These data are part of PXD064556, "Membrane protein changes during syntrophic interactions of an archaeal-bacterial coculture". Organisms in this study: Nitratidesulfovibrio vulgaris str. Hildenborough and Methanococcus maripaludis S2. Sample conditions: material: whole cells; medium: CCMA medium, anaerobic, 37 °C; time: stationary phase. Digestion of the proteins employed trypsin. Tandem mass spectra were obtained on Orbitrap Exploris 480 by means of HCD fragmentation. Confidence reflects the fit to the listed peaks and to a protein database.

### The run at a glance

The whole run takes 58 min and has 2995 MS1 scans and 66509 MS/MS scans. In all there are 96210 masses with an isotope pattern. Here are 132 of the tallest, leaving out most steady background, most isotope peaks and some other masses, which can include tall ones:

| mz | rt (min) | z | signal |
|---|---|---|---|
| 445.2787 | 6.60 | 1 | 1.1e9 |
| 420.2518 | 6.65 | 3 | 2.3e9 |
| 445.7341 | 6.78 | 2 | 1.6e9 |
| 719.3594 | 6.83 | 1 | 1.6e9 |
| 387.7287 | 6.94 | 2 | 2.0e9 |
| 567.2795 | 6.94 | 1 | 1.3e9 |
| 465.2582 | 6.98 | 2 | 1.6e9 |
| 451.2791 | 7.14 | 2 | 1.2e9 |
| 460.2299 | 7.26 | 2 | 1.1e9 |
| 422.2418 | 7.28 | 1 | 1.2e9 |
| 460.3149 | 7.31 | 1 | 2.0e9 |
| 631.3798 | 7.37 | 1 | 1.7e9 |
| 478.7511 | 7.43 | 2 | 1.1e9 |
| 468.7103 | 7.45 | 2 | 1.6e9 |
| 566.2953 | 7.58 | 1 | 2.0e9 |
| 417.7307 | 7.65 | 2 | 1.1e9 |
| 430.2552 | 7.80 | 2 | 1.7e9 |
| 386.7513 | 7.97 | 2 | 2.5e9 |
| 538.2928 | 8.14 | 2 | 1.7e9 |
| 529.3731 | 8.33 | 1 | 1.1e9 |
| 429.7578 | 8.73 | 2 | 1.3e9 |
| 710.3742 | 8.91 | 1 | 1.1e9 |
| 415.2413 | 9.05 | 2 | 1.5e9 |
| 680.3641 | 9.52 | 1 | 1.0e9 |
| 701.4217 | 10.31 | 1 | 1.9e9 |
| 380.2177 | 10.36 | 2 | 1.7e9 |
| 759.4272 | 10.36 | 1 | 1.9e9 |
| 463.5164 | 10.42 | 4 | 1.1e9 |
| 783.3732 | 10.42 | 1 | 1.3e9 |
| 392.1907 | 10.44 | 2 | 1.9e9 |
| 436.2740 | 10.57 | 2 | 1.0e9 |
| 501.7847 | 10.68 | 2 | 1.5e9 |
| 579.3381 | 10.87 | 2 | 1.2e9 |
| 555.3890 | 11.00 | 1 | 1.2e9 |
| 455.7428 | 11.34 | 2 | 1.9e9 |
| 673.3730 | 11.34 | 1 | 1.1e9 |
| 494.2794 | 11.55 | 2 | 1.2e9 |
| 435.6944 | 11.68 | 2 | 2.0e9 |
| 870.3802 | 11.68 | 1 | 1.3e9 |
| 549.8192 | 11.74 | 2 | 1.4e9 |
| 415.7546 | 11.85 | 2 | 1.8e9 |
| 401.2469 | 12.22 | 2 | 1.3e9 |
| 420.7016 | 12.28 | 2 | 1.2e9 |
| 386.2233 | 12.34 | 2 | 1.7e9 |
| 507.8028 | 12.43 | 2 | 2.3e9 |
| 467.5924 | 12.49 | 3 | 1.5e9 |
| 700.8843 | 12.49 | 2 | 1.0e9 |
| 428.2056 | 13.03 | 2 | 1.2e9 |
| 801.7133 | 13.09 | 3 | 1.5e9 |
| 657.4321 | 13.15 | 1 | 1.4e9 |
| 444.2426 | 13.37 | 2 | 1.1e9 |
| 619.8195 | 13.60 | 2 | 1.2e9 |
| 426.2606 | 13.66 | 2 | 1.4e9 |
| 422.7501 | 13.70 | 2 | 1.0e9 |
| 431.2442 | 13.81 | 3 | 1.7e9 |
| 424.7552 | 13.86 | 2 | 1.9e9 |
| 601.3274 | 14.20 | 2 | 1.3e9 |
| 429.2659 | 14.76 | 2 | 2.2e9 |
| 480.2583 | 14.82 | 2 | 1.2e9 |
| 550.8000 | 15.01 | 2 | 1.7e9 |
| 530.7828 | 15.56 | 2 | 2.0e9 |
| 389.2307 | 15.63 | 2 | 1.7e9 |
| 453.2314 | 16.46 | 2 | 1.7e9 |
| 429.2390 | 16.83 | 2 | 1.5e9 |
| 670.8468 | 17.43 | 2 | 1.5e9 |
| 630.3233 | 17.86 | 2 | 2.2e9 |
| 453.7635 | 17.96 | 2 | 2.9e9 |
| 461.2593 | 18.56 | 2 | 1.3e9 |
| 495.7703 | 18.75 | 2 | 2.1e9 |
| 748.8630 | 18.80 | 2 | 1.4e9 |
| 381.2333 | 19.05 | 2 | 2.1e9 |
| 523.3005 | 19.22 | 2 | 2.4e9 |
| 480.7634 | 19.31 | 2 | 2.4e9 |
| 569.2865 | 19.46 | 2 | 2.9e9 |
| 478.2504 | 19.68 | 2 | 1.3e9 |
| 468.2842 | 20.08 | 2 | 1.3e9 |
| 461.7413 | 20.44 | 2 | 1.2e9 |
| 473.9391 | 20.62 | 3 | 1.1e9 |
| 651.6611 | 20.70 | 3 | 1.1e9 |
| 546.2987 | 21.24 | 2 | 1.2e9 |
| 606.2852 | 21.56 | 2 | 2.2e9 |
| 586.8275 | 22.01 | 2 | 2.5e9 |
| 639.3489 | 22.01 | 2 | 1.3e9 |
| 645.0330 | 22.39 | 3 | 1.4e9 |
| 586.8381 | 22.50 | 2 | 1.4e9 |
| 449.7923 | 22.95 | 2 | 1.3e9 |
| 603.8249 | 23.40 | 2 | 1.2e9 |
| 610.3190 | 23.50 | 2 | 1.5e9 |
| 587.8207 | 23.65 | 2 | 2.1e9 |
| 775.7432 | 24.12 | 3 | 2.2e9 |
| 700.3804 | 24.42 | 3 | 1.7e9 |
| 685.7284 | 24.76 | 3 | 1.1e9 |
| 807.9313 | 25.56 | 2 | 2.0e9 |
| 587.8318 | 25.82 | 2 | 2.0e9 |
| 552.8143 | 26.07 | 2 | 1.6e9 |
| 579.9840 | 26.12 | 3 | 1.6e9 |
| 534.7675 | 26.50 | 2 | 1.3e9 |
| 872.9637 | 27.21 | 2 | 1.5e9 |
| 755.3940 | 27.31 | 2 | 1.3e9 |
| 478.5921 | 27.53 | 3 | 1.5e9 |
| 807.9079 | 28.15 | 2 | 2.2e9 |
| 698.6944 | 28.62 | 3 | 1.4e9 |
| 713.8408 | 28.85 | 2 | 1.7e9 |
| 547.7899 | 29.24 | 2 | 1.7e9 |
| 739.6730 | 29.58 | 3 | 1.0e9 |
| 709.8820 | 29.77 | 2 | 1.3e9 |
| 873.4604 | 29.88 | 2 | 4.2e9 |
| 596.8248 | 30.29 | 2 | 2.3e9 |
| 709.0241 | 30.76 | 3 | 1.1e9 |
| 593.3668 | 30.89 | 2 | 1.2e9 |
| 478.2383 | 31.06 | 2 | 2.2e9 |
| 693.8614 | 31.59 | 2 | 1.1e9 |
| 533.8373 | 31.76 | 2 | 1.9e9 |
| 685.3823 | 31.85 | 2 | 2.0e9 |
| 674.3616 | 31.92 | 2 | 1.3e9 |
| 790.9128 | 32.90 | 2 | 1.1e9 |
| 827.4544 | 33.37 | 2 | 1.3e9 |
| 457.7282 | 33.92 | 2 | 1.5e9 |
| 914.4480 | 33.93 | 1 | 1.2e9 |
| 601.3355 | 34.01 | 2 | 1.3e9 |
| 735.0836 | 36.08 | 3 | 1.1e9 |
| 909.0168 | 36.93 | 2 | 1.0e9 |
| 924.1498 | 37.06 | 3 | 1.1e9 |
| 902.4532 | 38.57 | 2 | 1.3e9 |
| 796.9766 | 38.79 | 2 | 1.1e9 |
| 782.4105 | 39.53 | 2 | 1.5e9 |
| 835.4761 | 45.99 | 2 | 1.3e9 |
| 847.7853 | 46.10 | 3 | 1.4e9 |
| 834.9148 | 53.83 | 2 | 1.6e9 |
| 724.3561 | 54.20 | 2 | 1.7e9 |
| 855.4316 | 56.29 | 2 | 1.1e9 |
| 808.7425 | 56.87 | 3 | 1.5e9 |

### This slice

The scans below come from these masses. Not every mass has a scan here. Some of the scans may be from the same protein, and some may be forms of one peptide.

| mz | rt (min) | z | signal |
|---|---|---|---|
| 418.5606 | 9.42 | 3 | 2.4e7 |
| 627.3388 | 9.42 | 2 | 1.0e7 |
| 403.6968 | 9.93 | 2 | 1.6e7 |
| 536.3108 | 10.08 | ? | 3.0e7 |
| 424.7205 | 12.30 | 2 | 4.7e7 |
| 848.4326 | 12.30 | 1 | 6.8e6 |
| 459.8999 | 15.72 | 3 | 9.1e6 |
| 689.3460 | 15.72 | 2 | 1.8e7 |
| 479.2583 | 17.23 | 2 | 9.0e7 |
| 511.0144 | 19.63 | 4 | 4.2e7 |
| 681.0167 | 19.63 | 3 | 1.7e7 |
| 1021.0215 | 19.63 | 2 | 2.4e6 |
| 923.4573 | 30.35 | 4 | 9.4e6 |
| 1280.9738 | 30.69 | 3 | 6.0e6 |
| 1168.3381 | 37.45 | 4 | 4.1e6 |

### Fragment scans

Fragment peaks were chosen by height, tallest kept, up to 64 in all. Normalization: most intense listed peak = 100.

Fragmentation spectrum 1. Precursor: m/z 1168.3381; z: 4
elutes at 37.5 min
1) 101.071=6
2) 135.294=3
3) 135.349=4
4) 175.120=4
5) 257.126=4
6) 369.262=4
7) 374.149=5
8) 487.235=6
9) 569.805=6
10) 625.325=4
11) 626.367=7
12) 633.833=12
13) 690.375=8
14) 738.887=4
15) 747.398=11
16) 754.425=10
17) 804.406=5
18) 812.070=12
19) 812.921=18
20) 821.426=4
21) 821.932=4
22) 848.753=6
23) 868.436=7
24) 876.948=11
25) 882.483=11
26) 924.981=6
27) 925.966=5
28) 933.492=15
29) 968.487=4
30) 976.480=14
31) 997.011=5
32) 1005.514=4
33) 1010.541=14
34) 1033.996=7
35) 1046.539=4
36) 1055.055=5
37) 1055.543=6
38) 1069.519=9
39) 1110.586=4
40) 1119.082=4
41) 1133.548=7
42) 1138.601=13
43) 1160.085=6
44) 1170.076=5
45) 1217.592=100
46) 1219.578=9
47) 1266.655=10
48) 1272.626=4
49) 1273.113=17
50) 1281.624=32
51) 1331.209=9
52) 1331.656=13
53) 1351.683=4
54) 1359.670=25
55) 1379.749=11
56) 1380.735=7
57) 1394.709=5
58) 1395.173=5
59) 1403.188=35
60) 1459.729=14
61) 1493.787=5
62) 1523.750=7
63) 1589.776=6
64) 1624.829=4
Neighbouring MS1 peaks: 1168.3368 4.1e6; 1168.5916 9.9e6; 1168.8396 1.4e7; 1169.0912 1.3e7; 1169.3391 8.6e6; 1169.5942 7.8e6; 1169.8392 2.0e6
Best candidate: VLRQEQQQQQLNMQLSGVQPAQADTWSQVQSMRQELATMR
Confidence: very high
Competing matches: none in contention
Protein: TPR domain protein (DVU_1930, Q72AR2, Nitratidesulfovibrio vulgaris)
Ions assigned: immonium Q = 101.071, y1 = 175.120, int(QQ) = 257.126, b3 = 369.262, int(NMQ) = 374.149, int(QLNM) = 487.235, b9++ = 569.805, b10-NH3++ = 625.325, b5 = 626.367, b10++ = 633.833, b11++ = 690.375, b12-NH3++ = 738.887, b12++ = 747.398, b6 = 754.425, b13-NH3++ = 804.406, y21+++ = 812.070, b13++ = 812.921, b14-NH3++ = 868.436, b14++ = 876.948, b7 = 882.483, b15-NH3++ = 924.981, y15++ = 925.966, b15++ = 933.492, b16-NH3++ = 968.487, y16++ = 976.480, b17-NH3++ = 997.011, b17++ = 1005.514, b8 = 1010.541, y17++ = 1033.996, b18-NH3++ = 1046.539, b18++ = 1055.055, y18++ = 1069.519, b19++ = 1119.082, y19++ = 1133.548, b9 = 1138.601, y21++ = 1217.592, b10 = 1266.655, y22-H2O++ = 1272.626, y22-NH3++ = 1273.113, y22++ = 1281.624, b24-NH3++ = 1351.683, y24++ = 1359.670, b11 = 1379.749, y25++ = 1403.188, y26++ = 1459.729, b12 = 1493.787, y27++ = 1523.750, b13 = 1624.829

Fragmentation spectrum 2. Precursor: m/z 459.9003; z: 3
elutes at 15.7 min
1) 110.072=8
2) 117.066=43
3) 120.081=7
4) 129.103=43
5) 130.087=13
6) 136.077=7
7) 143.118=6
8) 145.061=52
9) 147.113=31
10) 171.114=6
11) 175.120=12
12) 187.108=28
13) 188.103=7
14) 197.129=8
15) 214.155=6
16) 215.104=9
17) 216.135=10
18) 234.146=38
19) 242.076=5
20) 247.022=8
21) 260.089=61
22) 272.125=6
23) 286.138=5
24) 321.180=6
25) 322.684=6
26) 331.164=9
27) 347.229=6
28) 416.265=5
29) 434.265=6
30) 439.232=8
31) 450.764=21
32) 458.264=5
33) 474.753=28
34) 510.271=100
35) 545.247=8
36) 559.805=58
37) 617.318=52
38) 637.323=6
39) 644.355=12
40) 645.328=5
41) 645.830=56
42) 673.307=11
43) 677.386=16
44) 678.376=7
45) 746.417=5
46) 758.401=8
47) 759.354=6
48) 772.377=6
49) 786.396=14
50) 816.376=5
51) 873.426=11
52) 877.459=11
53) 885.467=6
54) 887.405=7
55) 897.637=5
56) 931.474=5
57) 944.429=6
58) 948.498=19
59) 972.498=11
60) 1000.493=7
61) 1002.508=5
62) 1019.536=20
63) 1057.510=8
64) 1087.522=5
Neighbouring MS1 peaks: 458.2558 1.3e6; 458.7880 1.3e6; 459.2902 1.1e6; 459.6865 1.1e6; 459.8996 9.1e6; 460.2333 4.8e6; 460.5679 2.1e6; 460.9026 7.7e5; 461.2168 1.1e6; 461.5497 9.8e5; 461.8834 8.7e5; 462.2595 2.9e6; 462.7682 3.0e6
Best candidate: SGDVAAMRDQLSK
Confidence: very high
Competing matches: none in contention
Protein: TPR domain protein (DVU_1930, Q72AR2, Nitratidesulfovibrio vulgaris)
Ions assigned: a2 = 117.066, y1-H2O = 129.103, y1-NH3 = 130.087, int(VA-CO) = 143.118, b2 = 145.061, y1 = 147.113, int(VA) = 171.114, int(DV-CO) = 187.108, int(DV) = 215.104, y2-H2O = 216.135, y2 = 234.146, b3-H2O = 242.076, b3 = 260.089, int(GDV) = 272.125, int(DVA) = 286.138, y3 = 347.229, y7++ = 439.232, y4-NH3 = 458.264, y8++ = 474.753, y9++ = 510.271, y10++ = 559.805, y11++ = 617.318, y12++ = 645.830, y6 = 746.417, y7 = 877.459, y8-NH3 = 931.474, y8 = 948.498, y9-NH3 = 1002.508, y9 = 1019.536

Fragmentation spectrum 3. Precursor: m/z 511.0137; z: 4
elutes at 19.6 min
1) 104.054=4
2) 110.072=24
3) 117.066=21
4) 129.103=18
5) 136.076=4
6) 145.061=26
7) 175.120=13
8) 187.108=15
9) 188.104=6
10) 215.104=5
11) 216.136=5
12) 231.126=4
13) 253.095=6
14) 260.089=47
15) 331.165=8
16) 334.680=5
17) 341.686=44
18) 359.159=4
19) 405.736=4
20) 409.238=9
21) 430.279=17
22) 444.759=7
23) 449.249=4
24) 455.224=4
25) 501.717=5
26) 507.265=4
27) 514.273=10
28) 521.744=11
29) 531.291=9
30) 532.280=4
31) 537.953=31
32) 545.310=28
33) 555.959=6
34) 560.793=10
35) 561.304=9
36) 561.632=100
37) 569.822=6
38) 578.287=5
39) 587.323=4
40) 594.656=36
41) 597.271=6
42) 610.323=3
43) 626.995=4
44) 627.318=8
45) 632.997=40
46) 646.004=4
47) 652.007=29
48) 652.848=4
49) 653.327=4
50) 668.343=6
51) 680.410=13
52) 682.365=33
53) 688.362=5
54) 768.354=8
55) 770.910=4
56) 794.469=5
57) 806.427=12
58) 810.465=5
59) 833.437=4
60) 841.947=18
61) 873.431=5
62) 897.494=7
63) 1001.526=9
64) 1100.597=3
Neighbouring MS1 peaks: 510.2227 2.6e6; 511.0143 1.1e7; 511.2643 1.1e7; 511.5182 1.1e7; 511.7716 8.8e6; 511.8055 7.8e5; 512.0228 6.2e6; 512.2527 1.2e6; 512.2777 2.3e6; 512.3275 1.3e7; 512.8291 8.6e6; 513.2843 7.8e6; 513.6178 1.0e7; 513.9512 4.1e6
Compared with scan 2, the neutral mass is about 663.35 Da heavier. The peaks in common include that scan's b2 and b3. Shifted by that mass, divided by the ion's charge: scan 2's y1 to 810.465 (y7 here), y2 to 897.494 (y8 here), y7++ to 770.910 (y13++ here), y8++ to 806.427 (y14++ here), y9++ to 841.947 (y15++ here).
Best candidate: SGDVAAMRDQLSKHDAALR
Confidence: very high
Competing matches: none in contention
Protein: TPR domain protein (DVU_1930, Q72AR2, Nitratidesulfovibrio vulgaris)
Ions assigned: immonium M = 104.054, immonium H = 110.072, a2 = 117.066, b2 = 145.061, y1 = 175.120, int(DV-CO) = 187.108, int(DV) = 215.104, int(SK) = 216.136, int(HD) = 253.095, b3 = 260.089, a4 = 331.165, y6++ = 341.686, b4 = 359.159, y7++ = 405.736, y4 = 430.279, y8++ = 449.249, y13+++ = 514.273, y14+++ = 537.953, y5 = 545.310, y10-NH3++ = 561.304, y15+++ = 561.632, y10++ = 569.822, y16+++ = 594.656, y17+++ = 632.997, y18+++ = 652.007, y6 = 682.365, y13++ = 770.910, y14++ = 806.427, y7 = 810.465, y15-NH3++ = 833.437, y15++ = 841.947, y8 = 897.494

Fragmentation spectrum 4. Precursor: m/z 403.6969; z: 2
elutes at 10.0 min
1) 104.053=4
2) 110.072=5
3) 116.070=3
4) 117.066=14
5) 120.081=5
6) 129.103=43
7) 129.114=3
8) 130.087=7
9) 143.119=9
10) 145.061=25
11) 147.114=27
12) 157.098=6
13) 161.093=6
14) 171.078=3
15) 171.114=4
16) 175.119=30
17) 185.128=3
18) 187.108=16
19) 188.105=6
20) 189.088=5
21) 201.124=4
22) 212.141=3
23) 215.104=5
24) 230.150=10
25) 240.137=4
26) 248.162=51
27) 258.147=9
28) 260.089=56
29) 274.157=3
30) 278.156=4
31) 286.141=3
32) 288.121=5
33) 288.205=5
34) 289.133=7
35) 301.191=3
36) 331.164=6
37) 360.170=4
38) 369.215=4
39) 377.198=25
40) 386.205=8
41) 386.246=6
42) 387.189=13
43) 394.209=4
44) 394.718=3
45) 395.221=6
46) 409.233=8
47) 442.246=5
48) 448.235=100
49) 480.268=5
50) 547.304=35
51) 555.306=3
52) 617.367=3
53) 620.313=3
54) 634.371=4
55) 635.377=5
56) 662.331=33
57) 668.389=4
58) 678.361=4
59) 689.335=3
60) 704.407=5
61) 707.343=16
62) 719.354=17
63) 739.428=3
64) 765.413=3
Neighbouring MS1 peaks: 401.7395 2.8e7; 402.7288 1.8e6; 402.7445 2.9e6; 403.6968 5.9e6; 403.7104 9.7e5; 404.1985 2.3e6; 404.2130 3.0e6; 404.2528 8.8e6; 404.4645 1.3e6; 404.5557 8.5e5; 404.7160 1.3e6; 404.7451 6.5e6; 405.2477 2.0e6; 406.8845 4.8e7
Relative to scan 2, the neutral mass is about 571.30 Da lighter. The peaks in common include that scan's b2 and b3. Shifted by that mass, divided by the ion's charge: scan 2's y6 to 175.119 (y1 here), y8 to 377.198 (y3 here), y9 to 448.235 (y4 here), y10++ to 274.157 (y5++ here).
Best candidate: SGDVAAMR
Confidence: very high
Competing matches: none in contention
Protein: TPR domain protein (DVU_1930, Q72AR2, Nitratidesulfovibrio vulgaris)
Ions assigned: immonium M = 104.053, a2 = 117.066, immonium R = 129.114, int(VA-CO) = 143.119, b2 = 145.061, int(VA) = 171.114, y1 = 175.119, int(DV-CO) = 187.108, int(DV) = 215.104, b3 = 260.089, y5++ = 274.157, int(DVA) = 286.141, y2-NH3 = 289.133, y3-NH3 = 360.170, y3 = 377.198, y4 = 448.235, y5 = 547.304, y6 = 662.331, y7 = 719.354

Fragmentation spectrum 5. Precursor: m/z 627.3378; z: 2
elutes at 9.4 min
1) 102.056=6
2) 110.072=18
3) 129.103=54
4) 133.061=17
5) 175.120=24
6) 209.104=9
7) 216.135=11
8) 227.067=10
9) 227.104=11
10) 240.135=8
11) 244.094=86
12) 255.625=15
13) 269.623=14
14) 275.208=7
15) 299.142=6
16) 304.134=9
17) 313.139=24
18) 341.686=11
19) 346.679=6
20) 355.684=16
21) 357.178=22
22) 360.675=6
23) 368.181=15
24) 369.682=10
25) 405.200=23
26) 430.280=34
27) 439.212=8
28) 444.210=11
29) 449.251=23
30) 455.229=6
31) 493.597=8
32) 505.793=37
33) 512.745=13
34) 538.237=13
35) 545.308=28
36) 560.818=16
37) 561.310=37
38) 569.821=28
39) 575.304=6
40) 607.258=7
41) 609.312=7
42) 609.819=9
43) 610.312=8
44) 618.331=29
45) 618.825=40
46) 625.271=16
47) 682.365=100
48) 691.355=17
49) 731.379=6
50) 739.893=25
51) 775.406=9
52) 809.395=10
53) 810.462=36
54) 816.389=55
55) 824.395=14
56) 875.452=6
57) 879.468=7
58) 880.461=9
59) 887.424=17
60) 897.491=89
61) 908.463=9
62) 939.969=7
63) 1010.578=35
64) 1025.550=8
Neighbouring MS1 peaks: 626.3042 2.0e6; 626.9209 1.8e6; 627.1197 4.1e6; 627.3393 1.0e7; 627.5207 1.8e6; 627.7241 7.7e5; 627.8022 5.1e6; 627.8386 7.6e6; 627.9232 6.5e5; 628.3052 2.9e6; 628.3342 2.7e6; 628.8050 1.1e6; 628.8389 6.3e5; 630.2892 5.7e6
Against scan 3, this peptide measures about 787.36 Da lighter. Recurring here: scan 3's y4, y5, y6, y6++, y7, y8, y8++ and y10++.
Best candidate: DQLSKHDAALR
Confidence: very high
Competing matches: none in contention
Protein: TPR domain protein (DVU_1930, Q72AR2, Nitratidesulfovibrio vulgaris)
Ions assigned: immonium H = 110.072, y1 = 175.120, int(SK) = 216.135, b2-NH3 = 227.067, b2 = 244.094, y6++ = 341.686, b3 = 357.178, y4 = 430.280, b8-H2O++ = 439.212, b4 = 444.210, y8++ = 449.251, y9++ = 505.793, y5 = 545.308, y10-H2O++ = 560.818, y10-NH3++ = 561.310, y10++ = 569.821, precursor-H2O++ = 618.331, precursor-NH3++ = 618.825, y6 = 682.365, b6-H2O = 691.355, y7 = 810.462, b7 = 824.395, y8-NH3 = 880.461, y8 = 897.491, y9 = 1010.578

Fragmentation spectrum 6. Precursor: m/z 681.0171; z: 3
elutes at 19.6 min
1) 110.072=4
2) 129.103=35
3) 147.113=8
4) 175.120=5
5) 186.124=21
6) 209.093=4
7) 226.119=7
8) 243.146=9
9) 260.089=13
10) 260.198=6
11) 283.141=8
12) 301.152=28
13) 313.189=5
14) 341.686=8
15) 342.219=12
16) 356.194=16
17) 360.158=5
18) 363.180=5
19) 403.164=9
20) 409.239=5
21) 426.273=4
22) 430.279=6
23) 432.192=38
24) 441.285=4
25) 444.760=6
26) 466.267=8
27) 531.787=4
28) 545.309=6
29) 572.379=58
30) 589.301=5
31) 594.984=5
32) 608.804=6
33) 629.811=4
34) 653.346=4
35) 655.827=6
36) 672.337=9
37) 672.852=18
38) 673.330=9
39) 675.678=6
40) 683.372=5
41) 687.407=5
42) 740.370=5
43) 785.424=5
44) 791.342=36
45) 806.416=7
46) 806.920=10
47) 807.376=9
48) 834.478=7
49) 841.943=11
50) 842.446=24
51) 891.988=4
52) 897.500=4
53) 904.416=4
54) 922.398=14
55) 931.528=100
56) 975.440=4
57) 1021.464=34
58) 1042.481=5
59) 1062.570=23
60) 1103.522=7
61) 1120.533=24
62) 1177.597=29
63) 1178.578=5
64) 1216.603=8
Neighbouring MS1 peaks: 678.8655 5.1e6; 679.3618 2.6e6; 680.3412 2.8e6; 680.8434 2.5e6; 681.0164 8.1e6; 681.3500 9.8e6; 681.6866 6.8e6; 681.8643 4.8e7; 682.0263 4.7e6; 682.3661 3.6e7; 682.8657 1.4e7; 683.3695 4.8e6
Same neutral mass as scan 3, at another charge and at about the same time. Shared peaks include scan 3's b3, y1, y4, y5, y6++, y8, y14++ and y15++.
Best candidate: SGDVAAMRDQLSKHDAALR
Confidence: high
Competing matches: none in contention
Protein: TPR domain protein (DVU_1930, Q72AR2, Nitratidesulfovibrio vulgaris)
Ions assigned: immonium H = 110.072, y1 = 175.120, b3 = 260.089, y6++ = 341.686, y3-NH3 = 342.219, y4 = 430.279, y5 = 545.309, y14++ = 806.416, y14++ M+1 = 806.920, y15++ = 841.943, y8 = 897.500
Likely interfering peptide: GKDMPFDPSKIK [z=2] - y1 = 147.113, b2 = 186.124, y2 = 260.198, b3 = 301.152, b4 = 432.192, y5 = 572.379, y6 = 687.407, b7 = 791.342, y7 = 834.478, y8 = 931.528, y9 = 1062.570, b10 = 1103.522, y10 = 1177.597, b11 = 1216.603

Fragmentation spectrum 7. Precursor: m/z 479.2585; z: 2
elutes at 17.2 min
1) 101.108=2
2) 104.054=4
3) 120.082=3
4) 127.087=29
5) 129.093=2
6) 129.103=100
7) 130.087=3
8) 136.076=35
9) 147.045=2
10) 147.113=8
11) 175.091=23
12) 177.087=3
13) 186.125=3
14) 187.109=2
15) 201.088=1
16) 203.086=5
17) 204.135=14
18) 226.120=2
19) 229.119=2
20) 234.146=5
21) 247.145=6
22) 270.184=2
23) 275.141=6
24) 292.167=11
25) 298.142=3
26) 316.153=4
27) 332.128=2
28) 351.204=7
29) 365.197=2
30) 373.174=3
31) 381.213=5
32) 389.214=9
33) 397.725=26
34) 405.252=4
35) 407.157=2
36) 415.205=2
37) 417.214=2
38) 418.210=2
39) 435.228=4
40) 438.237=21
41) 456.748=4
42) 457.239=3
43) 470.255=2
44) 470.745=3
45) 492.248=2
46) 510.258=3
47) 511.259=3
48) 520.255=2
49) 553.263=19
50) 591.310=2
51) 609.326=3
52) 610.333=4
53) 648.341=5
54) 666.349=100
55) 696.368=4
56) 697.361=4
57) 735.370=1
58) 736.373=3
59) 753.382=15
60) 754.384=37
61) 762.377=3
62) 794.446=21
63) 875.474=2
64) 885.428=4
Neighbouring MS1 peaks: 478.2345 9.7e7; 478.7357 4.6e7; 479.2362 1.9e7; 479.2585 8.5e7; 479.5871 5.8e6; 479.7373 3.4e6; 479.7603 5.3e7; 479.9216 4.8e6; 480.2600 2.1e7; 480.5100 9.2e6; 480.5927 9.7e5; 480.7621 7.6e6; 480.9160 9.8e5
Best candidate: YKLDSFGK
Confidence: very high
Competing matches: none in contention
Protein: TPR domain protein (DVU_1930, Q72AR2, Nitratidesulfovibrio vulgaris)
Ions assigned: immonium K = 101.108, immonium F = 120.082, y1-H2O = 129.103, y1-NH3 = 130.087, immonium Y = 136.076, y1 = 147.113, y2-H2O = 186.125, y2-NH3 = 187.109, y2 = 204.135, int(LD) = 229.119, b2-NH3 = 275.141, b2 = 292.167, int(LDS-H2O) = 298.142, int(LDS) = 316.153, y3 = 351.204, y7-NH3++ = 389.214, y7++ = 397.725, b3 = 405.252, int(DSFG) = 407.157, y4 = 438.237, precursor-H2O++ = 470.255, precursor-NH3++ = 470.745, y5 = 553.263, y6-H2O = 648.341, y6 = 666.349, b6-H2O = 736.373, b6 = 754.384, y7 = 794.446

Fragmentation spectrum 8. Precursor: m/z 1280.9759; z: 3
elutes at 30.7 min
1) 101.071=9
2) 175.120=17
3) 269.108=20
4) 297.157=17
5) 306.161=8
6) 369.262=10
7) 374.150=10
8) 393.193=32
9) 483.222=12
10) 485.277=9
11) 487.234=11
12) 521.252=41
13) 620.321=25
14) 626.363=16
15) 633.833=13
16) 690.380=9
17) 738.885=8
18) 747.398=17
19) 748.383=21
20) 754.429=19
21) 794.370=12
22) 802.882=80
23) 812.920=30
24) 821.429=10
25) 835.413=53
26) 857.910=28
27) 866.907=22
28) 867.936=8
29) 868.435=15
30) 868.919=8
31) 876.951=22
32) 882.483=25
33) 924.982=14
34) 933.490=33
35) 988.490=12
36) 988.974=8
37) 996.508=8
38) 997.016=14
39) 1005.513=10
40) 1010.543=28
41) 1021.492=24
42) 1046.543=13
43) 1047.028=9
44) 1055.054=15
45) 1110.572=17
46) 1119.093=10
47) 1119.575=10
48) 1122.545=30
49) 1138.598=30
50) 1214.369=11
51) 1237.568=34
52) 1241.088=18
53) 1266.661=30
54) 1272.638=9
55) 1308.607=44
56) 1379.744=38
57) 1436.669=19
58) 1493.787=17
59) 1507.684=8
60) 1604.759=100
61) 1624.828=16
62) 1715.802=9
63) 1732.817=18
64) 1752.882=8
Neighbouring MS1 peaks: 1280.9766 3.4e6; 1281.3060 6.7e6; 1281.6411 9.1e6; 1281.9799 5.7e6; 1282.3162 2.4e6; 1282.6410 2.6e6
Compared with scan 1, this peptide measures about 829.42 Da lighter. Recurring here: scan 1's b12++, b13, b13++, b14++, b15++, b17++, b18++ and y1. Shifted by that mass, divided by the ion's charge: that scan's y21++ to 802.882 (y14++ here), y22++ to 866.907 (y15++ here).
Best candidate: VLRQEQQQQQLNMQLSGVQPAQADTWSQVQSMR
Confidence: very high
Competing matches: none in contention
Protein: TPR domain protein (DVU_1930, Q72AR2, Nitratidesulfovibrio vulgaris)
Ions assigned: immonium Q = 101.071, y1 = 175.120, int(QPA) = 297.157, y2 = 306.161, b3 = 369.262, int(NMQ) = 374.150, y3 = 393.193, int(PAQAD) = 483.222, int(QLNM) = 487.234, y4 = 521.252, y5 = 620.321, b5 = 626.363, b10++ = 633.833, b11++ = 690.380, b12-NH3++ = 738.885, b12++ = 747.398, y6 = 748.383, b6 = 754.429, y14-NH3++ = 794.370, y14++ = 802.882, b13++ = 812.920, y7 = 835.413, y15-H2O++ = 857.910, y15++ = 866.907, b14-H2O++ = 867.936, b14-NH3++ = 868.435, b14++ = 876.951, b7 = 882.483, b15-NH3++ = 924.982, b15++ = 933.490, b17-H2O++ = 996.508, b17-H2O++ M+1 = 997.016, b17++ = 1005.513, b8 = 1010.543, y8 = 1021.492, b18-NH3++ = 1046.543, b18++ = 1055.054, b19-NH3++ = 1110.572, y9 = 1122.545, b9 = 1138.598, y10 = 1237.568, b10 = 1266.661, y11 = 1308.607, b11 = 1379.744, y12 = 1436.669, b12 = 1493.787, y14 = 1604.759, b13 = 1624.828, y15-NH3 = 1715.802, y15 = 1732.817, b14 = 1752.882

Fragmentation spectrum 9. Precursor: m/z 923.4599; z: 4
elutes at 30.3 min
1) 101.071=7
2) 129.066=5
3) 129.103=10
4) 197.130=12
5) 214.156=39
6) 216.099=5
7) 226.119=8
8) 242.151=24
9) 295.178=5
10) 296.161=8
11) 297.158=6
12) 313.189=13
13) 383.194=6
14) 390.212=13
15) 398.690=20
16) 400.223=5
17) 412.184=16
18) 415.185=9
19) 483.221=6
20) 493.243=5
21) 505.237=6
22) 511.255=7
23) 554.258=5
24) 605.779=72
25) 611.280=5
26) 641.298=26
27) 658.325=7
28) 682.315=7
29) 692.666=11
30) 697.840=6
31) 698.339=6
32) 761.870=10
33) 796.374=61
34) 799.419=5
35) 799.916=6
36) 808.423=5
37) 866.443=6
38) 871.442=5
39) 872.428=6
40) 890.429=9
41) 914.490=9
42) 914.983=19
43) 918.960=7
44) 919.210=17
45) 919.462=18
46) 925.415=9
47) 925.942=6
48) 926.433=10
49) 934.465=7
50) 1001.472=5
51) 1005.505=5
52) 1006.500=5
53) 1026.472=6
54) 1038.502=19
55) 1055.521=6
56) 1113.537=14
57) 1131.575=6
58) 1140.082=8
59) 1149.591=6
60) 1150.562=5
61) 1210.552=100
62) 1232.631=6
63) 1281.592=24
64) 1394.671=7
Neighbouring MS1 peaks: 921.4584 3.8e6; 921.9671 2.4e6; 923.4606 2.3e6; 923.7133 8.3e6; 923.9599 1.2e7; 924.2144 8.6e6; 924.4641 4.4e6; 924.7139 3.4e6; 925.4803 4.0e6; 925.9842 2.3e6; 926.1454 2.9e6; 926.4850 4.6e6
Best candidate: QIASQFDVELKLDQPQADAAGALAPSTEPGHDGASR
Confidence: high
Competing matches: none in contention
Protein: TPR domain protein (DVU_1930, Q72AR2, Nitratidesulfovibrio vulgaris)
Ions assigned: a1 = 101.071, int(AG) = 129.066, a2 = 214.156, int(SQ) = 216.099, int(QP) = 226.119, b2 = 242.151, b3-H2O = 295.178, b3-NH3 = 296.161, int(PQA) = 297.158, b3 = 313.189, b4-NH3 = 383.194, y4 = 390.212, y8++ = 398.690, b4 = 400.223, int(PQAD) = 412.184, int(PSTE) = 415.185, int(PQADA) = 483.221, y5 = 505.237, b5-NH3 = 511.255, int(PQADAA) = 554.258, y12++ = 605.779, y13++ = 641.298, b6-NH3 = 658.325, y22+++ = 692.666, y14++ = 697.840, y14++ M+1 = 698.339, y16++ = 761.870, y8 = 796.374, b14-H2O++ = 799.419, b14-NH3++ = 799.916, b14++ = 808.423, b8-H2O = 871.442, b8-NH3 = 872.428, y19++ = 890.429, precursor-H2O++++ = 918.960, precursor-NH3++++ = 919.210, precursor-NH3++++ M+1 = 919.462, y9 = 925.415, y20++ = 925.942, b18-NH3++ = 1005.505, y10 = 1026.472, y22++ = 1038.502, b10 = 1131.575, b22-H2O++ = 1140.082, y34+++ = 1150.562, y12 = 1210.552, b24-NH3++ = 1232.631, y13 = 1281.592, y14 = 1394.671

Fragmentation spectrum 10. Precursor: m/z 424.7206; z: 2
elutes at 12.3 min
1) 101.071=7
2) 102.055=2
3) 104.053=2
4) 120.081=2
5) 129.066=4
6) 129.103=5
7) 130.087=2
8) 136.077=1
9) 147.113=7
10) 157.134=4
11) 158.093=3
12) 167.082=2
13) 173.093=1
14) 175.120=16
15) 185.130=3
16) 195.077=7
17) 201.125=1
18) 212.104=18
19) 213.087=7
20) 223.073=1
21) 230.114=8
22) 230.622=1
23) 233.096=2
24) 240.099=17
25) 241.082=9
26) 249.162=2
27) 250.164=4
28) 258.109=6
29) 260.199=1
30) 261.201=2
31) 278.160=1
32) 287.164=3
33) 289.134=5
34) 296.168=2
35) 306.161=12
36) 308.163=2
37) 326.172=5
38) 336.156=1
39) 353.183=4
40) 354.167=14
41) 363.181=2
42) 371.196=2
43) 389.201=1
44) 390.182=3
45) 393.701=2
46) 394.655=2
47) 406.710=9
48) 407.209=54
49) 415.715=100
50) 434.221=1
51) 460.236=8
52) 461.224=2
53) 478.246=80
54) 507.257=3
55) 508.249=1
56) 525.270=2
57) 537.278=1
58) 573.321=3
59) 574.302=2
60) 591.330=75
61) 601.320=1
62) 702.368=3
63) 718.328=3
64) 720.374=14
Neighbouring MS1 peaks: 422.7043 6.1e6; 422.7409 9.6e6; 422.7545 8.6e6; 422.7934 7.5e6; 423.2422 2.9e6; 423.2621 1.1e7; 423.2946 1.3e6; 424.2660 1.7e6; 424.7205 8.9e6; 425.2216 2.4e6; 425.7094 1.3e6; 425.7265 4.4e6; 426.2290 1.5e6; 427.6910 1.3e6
Best candidate: QELATMR
Confidence: very high
Competing matches: none in contention
Protein: TPR domain protein (DVU_1930, Q72AR2, Nitratidesulfovibrio vulgaris)
Ions assigned: a1 = 101.071, immonium E = 102.055, immonium M = 104.053, int(LA-CO) = 157.134, y1-NH3 = 158.093, int(AT) = 173.093, y1 = 175.120, int(LA) = 185.130, a2 = 230.114, y4-H2O++ = 230.622, int(TM) = 233.096, b2-H2O = 240.099, b2-NH3 = 241.082, b2 = 258.109, y5-H2O++ = 287.164, y2-NH3 = 289.134, y5++ = 296.168, y2 = 306.161, b3-H2O = 353.183, b3-NH3 = 354.167, b3 = 371.196, y3-H2O = 389.201, y3-NH3 = 390.182, y3 = 407.209, precursor-H2O++ = 415.715, y4-H2O = 460.236, y4-NH3 = 461.224, y4 = 478.246, b5-H2O = 525.270, y5-H2O = 573.321, y5-NH3 = 574.302, y5 = 591.330, y6-H2O = 702.368, y6 = 720.374

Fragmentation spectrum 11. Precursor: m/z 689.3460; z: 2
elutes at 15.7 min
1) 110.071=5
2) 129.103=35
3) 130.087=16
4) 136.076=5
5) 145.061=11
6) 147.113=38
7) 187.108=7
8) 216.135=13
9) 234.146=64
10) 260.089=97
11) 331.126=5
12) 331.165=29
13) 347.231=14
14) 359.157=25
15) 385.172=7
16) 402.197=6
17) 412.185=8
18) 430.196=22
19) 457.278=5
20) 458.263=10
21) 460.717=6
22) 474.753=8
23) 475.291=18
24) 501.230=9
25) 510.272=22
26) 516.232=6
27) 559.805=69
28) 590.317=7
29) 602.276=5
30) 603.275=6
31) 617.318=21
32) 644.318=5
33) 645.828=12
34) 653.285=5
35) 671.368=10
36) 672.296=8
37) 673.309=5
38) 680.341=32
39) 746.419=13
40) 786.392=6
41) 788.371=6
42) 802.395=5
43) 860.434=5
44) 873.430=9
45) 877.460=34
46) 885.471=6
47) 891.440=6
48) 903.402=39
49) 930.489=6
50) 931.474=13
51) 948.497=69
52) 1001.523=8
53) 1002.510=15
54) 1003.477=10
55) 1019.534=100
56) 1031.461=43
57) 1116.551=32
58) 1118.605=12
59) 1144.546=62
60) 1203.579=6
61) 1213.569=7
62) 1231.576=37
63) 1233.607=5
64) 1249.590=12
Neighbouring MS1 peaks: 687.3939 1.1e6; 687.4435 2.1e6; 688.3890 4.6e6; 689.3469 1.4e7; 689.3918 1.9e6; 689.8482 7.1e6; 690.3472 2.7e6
The same neutral mass as scan 2, in a different charge state and at about the same time. Shared peaks include scan 2's y7, y8, y8++, y9, y9++, y10++, y11++ and y12++.
Best candidate: SGDVAAMRDQLSK
Confidence: very high
Competing matches: none in contention
Protein: TPR domain protein (DVU_1930, Q72AR2, Nitratidesulfovibrio vulgaris)
Ions assigned: y1-H2O = 129.103, y1-NH3 = 130.087, b2 = 145.061, y1 = 147.113, y2-H2O = 216.135, y2 = 234.146, b3 = 260.089, a4 = 331.165, y3 = 347.231, b4 = 359.157, a5 = 402.197, b5-H2O = 412.185, b5 = 430.196, y4-H2O = 457.278, y4-NH3 = 458.263, y8++ = 474.753, y4 = 475.291, b6 = 501.230, y9++ = 510.272, b10++ = 516.232, y10++ = 559.805, y5 = 590.317, y11++ = 617.318, y12++ = 645.828, precursor-H2O++ = 680.341, y6 = 746.419, b8 = 788.371, y7-NH3 = 860.434, y7 = 877.460, b9 = 903.402, y8-H2O = 930.489, y8-NH3 = 931.474, y8 = 948.497, y9-H2O = 1001.523, y9-NH3 = 1002.510, y9 = 1019.534, b10 = 1031.461, a11 = 1116.551, y10 = 1118.605, b11 = 1144.546, a12 = 1203.579, b12-H2O = 1213.569, b12 = 1231.576

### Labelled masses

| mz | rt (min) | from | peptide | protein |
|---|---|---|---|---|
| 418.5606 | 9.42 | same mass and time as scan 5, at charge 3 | DQLSKHDAALR | TPR domain protein (Q72AR2) |
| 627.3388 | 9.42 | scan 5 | DQLSKHDAALR | TPR domain protein (Q72AR2) |
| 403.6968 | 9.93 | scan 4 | SGDVAAMR | TPR domain protein (Q72AR2) |
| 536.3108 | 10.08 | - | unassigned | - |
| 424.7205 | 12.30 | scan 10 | QELATMR | TPR domain protein (Q72AR2) |
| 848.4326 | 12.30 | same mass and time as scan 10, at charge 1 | QELATMR | TPR domain protein (Q72AR2) |
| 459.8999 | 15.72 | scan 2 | SGDVAAMRDQLSK | TPR domain protein (Q72AR2) |
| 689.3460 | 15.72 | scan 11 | SGDVAAMRDQLSK | TPR domain protein (Q72AR2) |
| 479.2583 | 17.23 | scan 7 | YKLDSFGK | TPR domain protein (Q72AR2) |
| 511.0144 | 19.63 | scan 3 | SGDVAAMRDQLSKHDAALR | TPR domain protein (Q72AR2) |
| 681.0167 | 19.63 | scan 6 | SGDVAAMRDQLSKHDAALR | TPR domain protein (Q72AR2) |
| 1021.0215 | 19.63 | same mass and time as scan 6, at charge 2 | SGDVAAMRDQLSKHDAALR | TPR domain protein (Q72AR2) |
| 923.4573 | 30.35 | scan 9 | QIASQFDVELKLDQPQADAAGALAPSTEPGHDGASR | TPR domain protein (Q72AR2) |
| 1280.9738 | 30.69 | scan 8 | VLRQEQQQQQLNMQLSGVQPAQADTWSQVQSMR | TPR domain protein (Q72AR2) |
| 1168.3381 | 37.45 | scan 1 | VLRQEQQQQQLNMQLSGVQPAQADTWSQVQSMRQELATMR | TPR domain protein (Q72AR2) |

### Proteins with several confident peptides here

- Scans 1, 2, 3, 4, 5, 6, 7, 8, 9, 10 and 11: 9 peptides of TPR domain protein (DVU_1930, Q72AR2, Nitratidesulfovibrio vulgaris). These scans cover residues 35-74 and 82-144 of its 312 residues.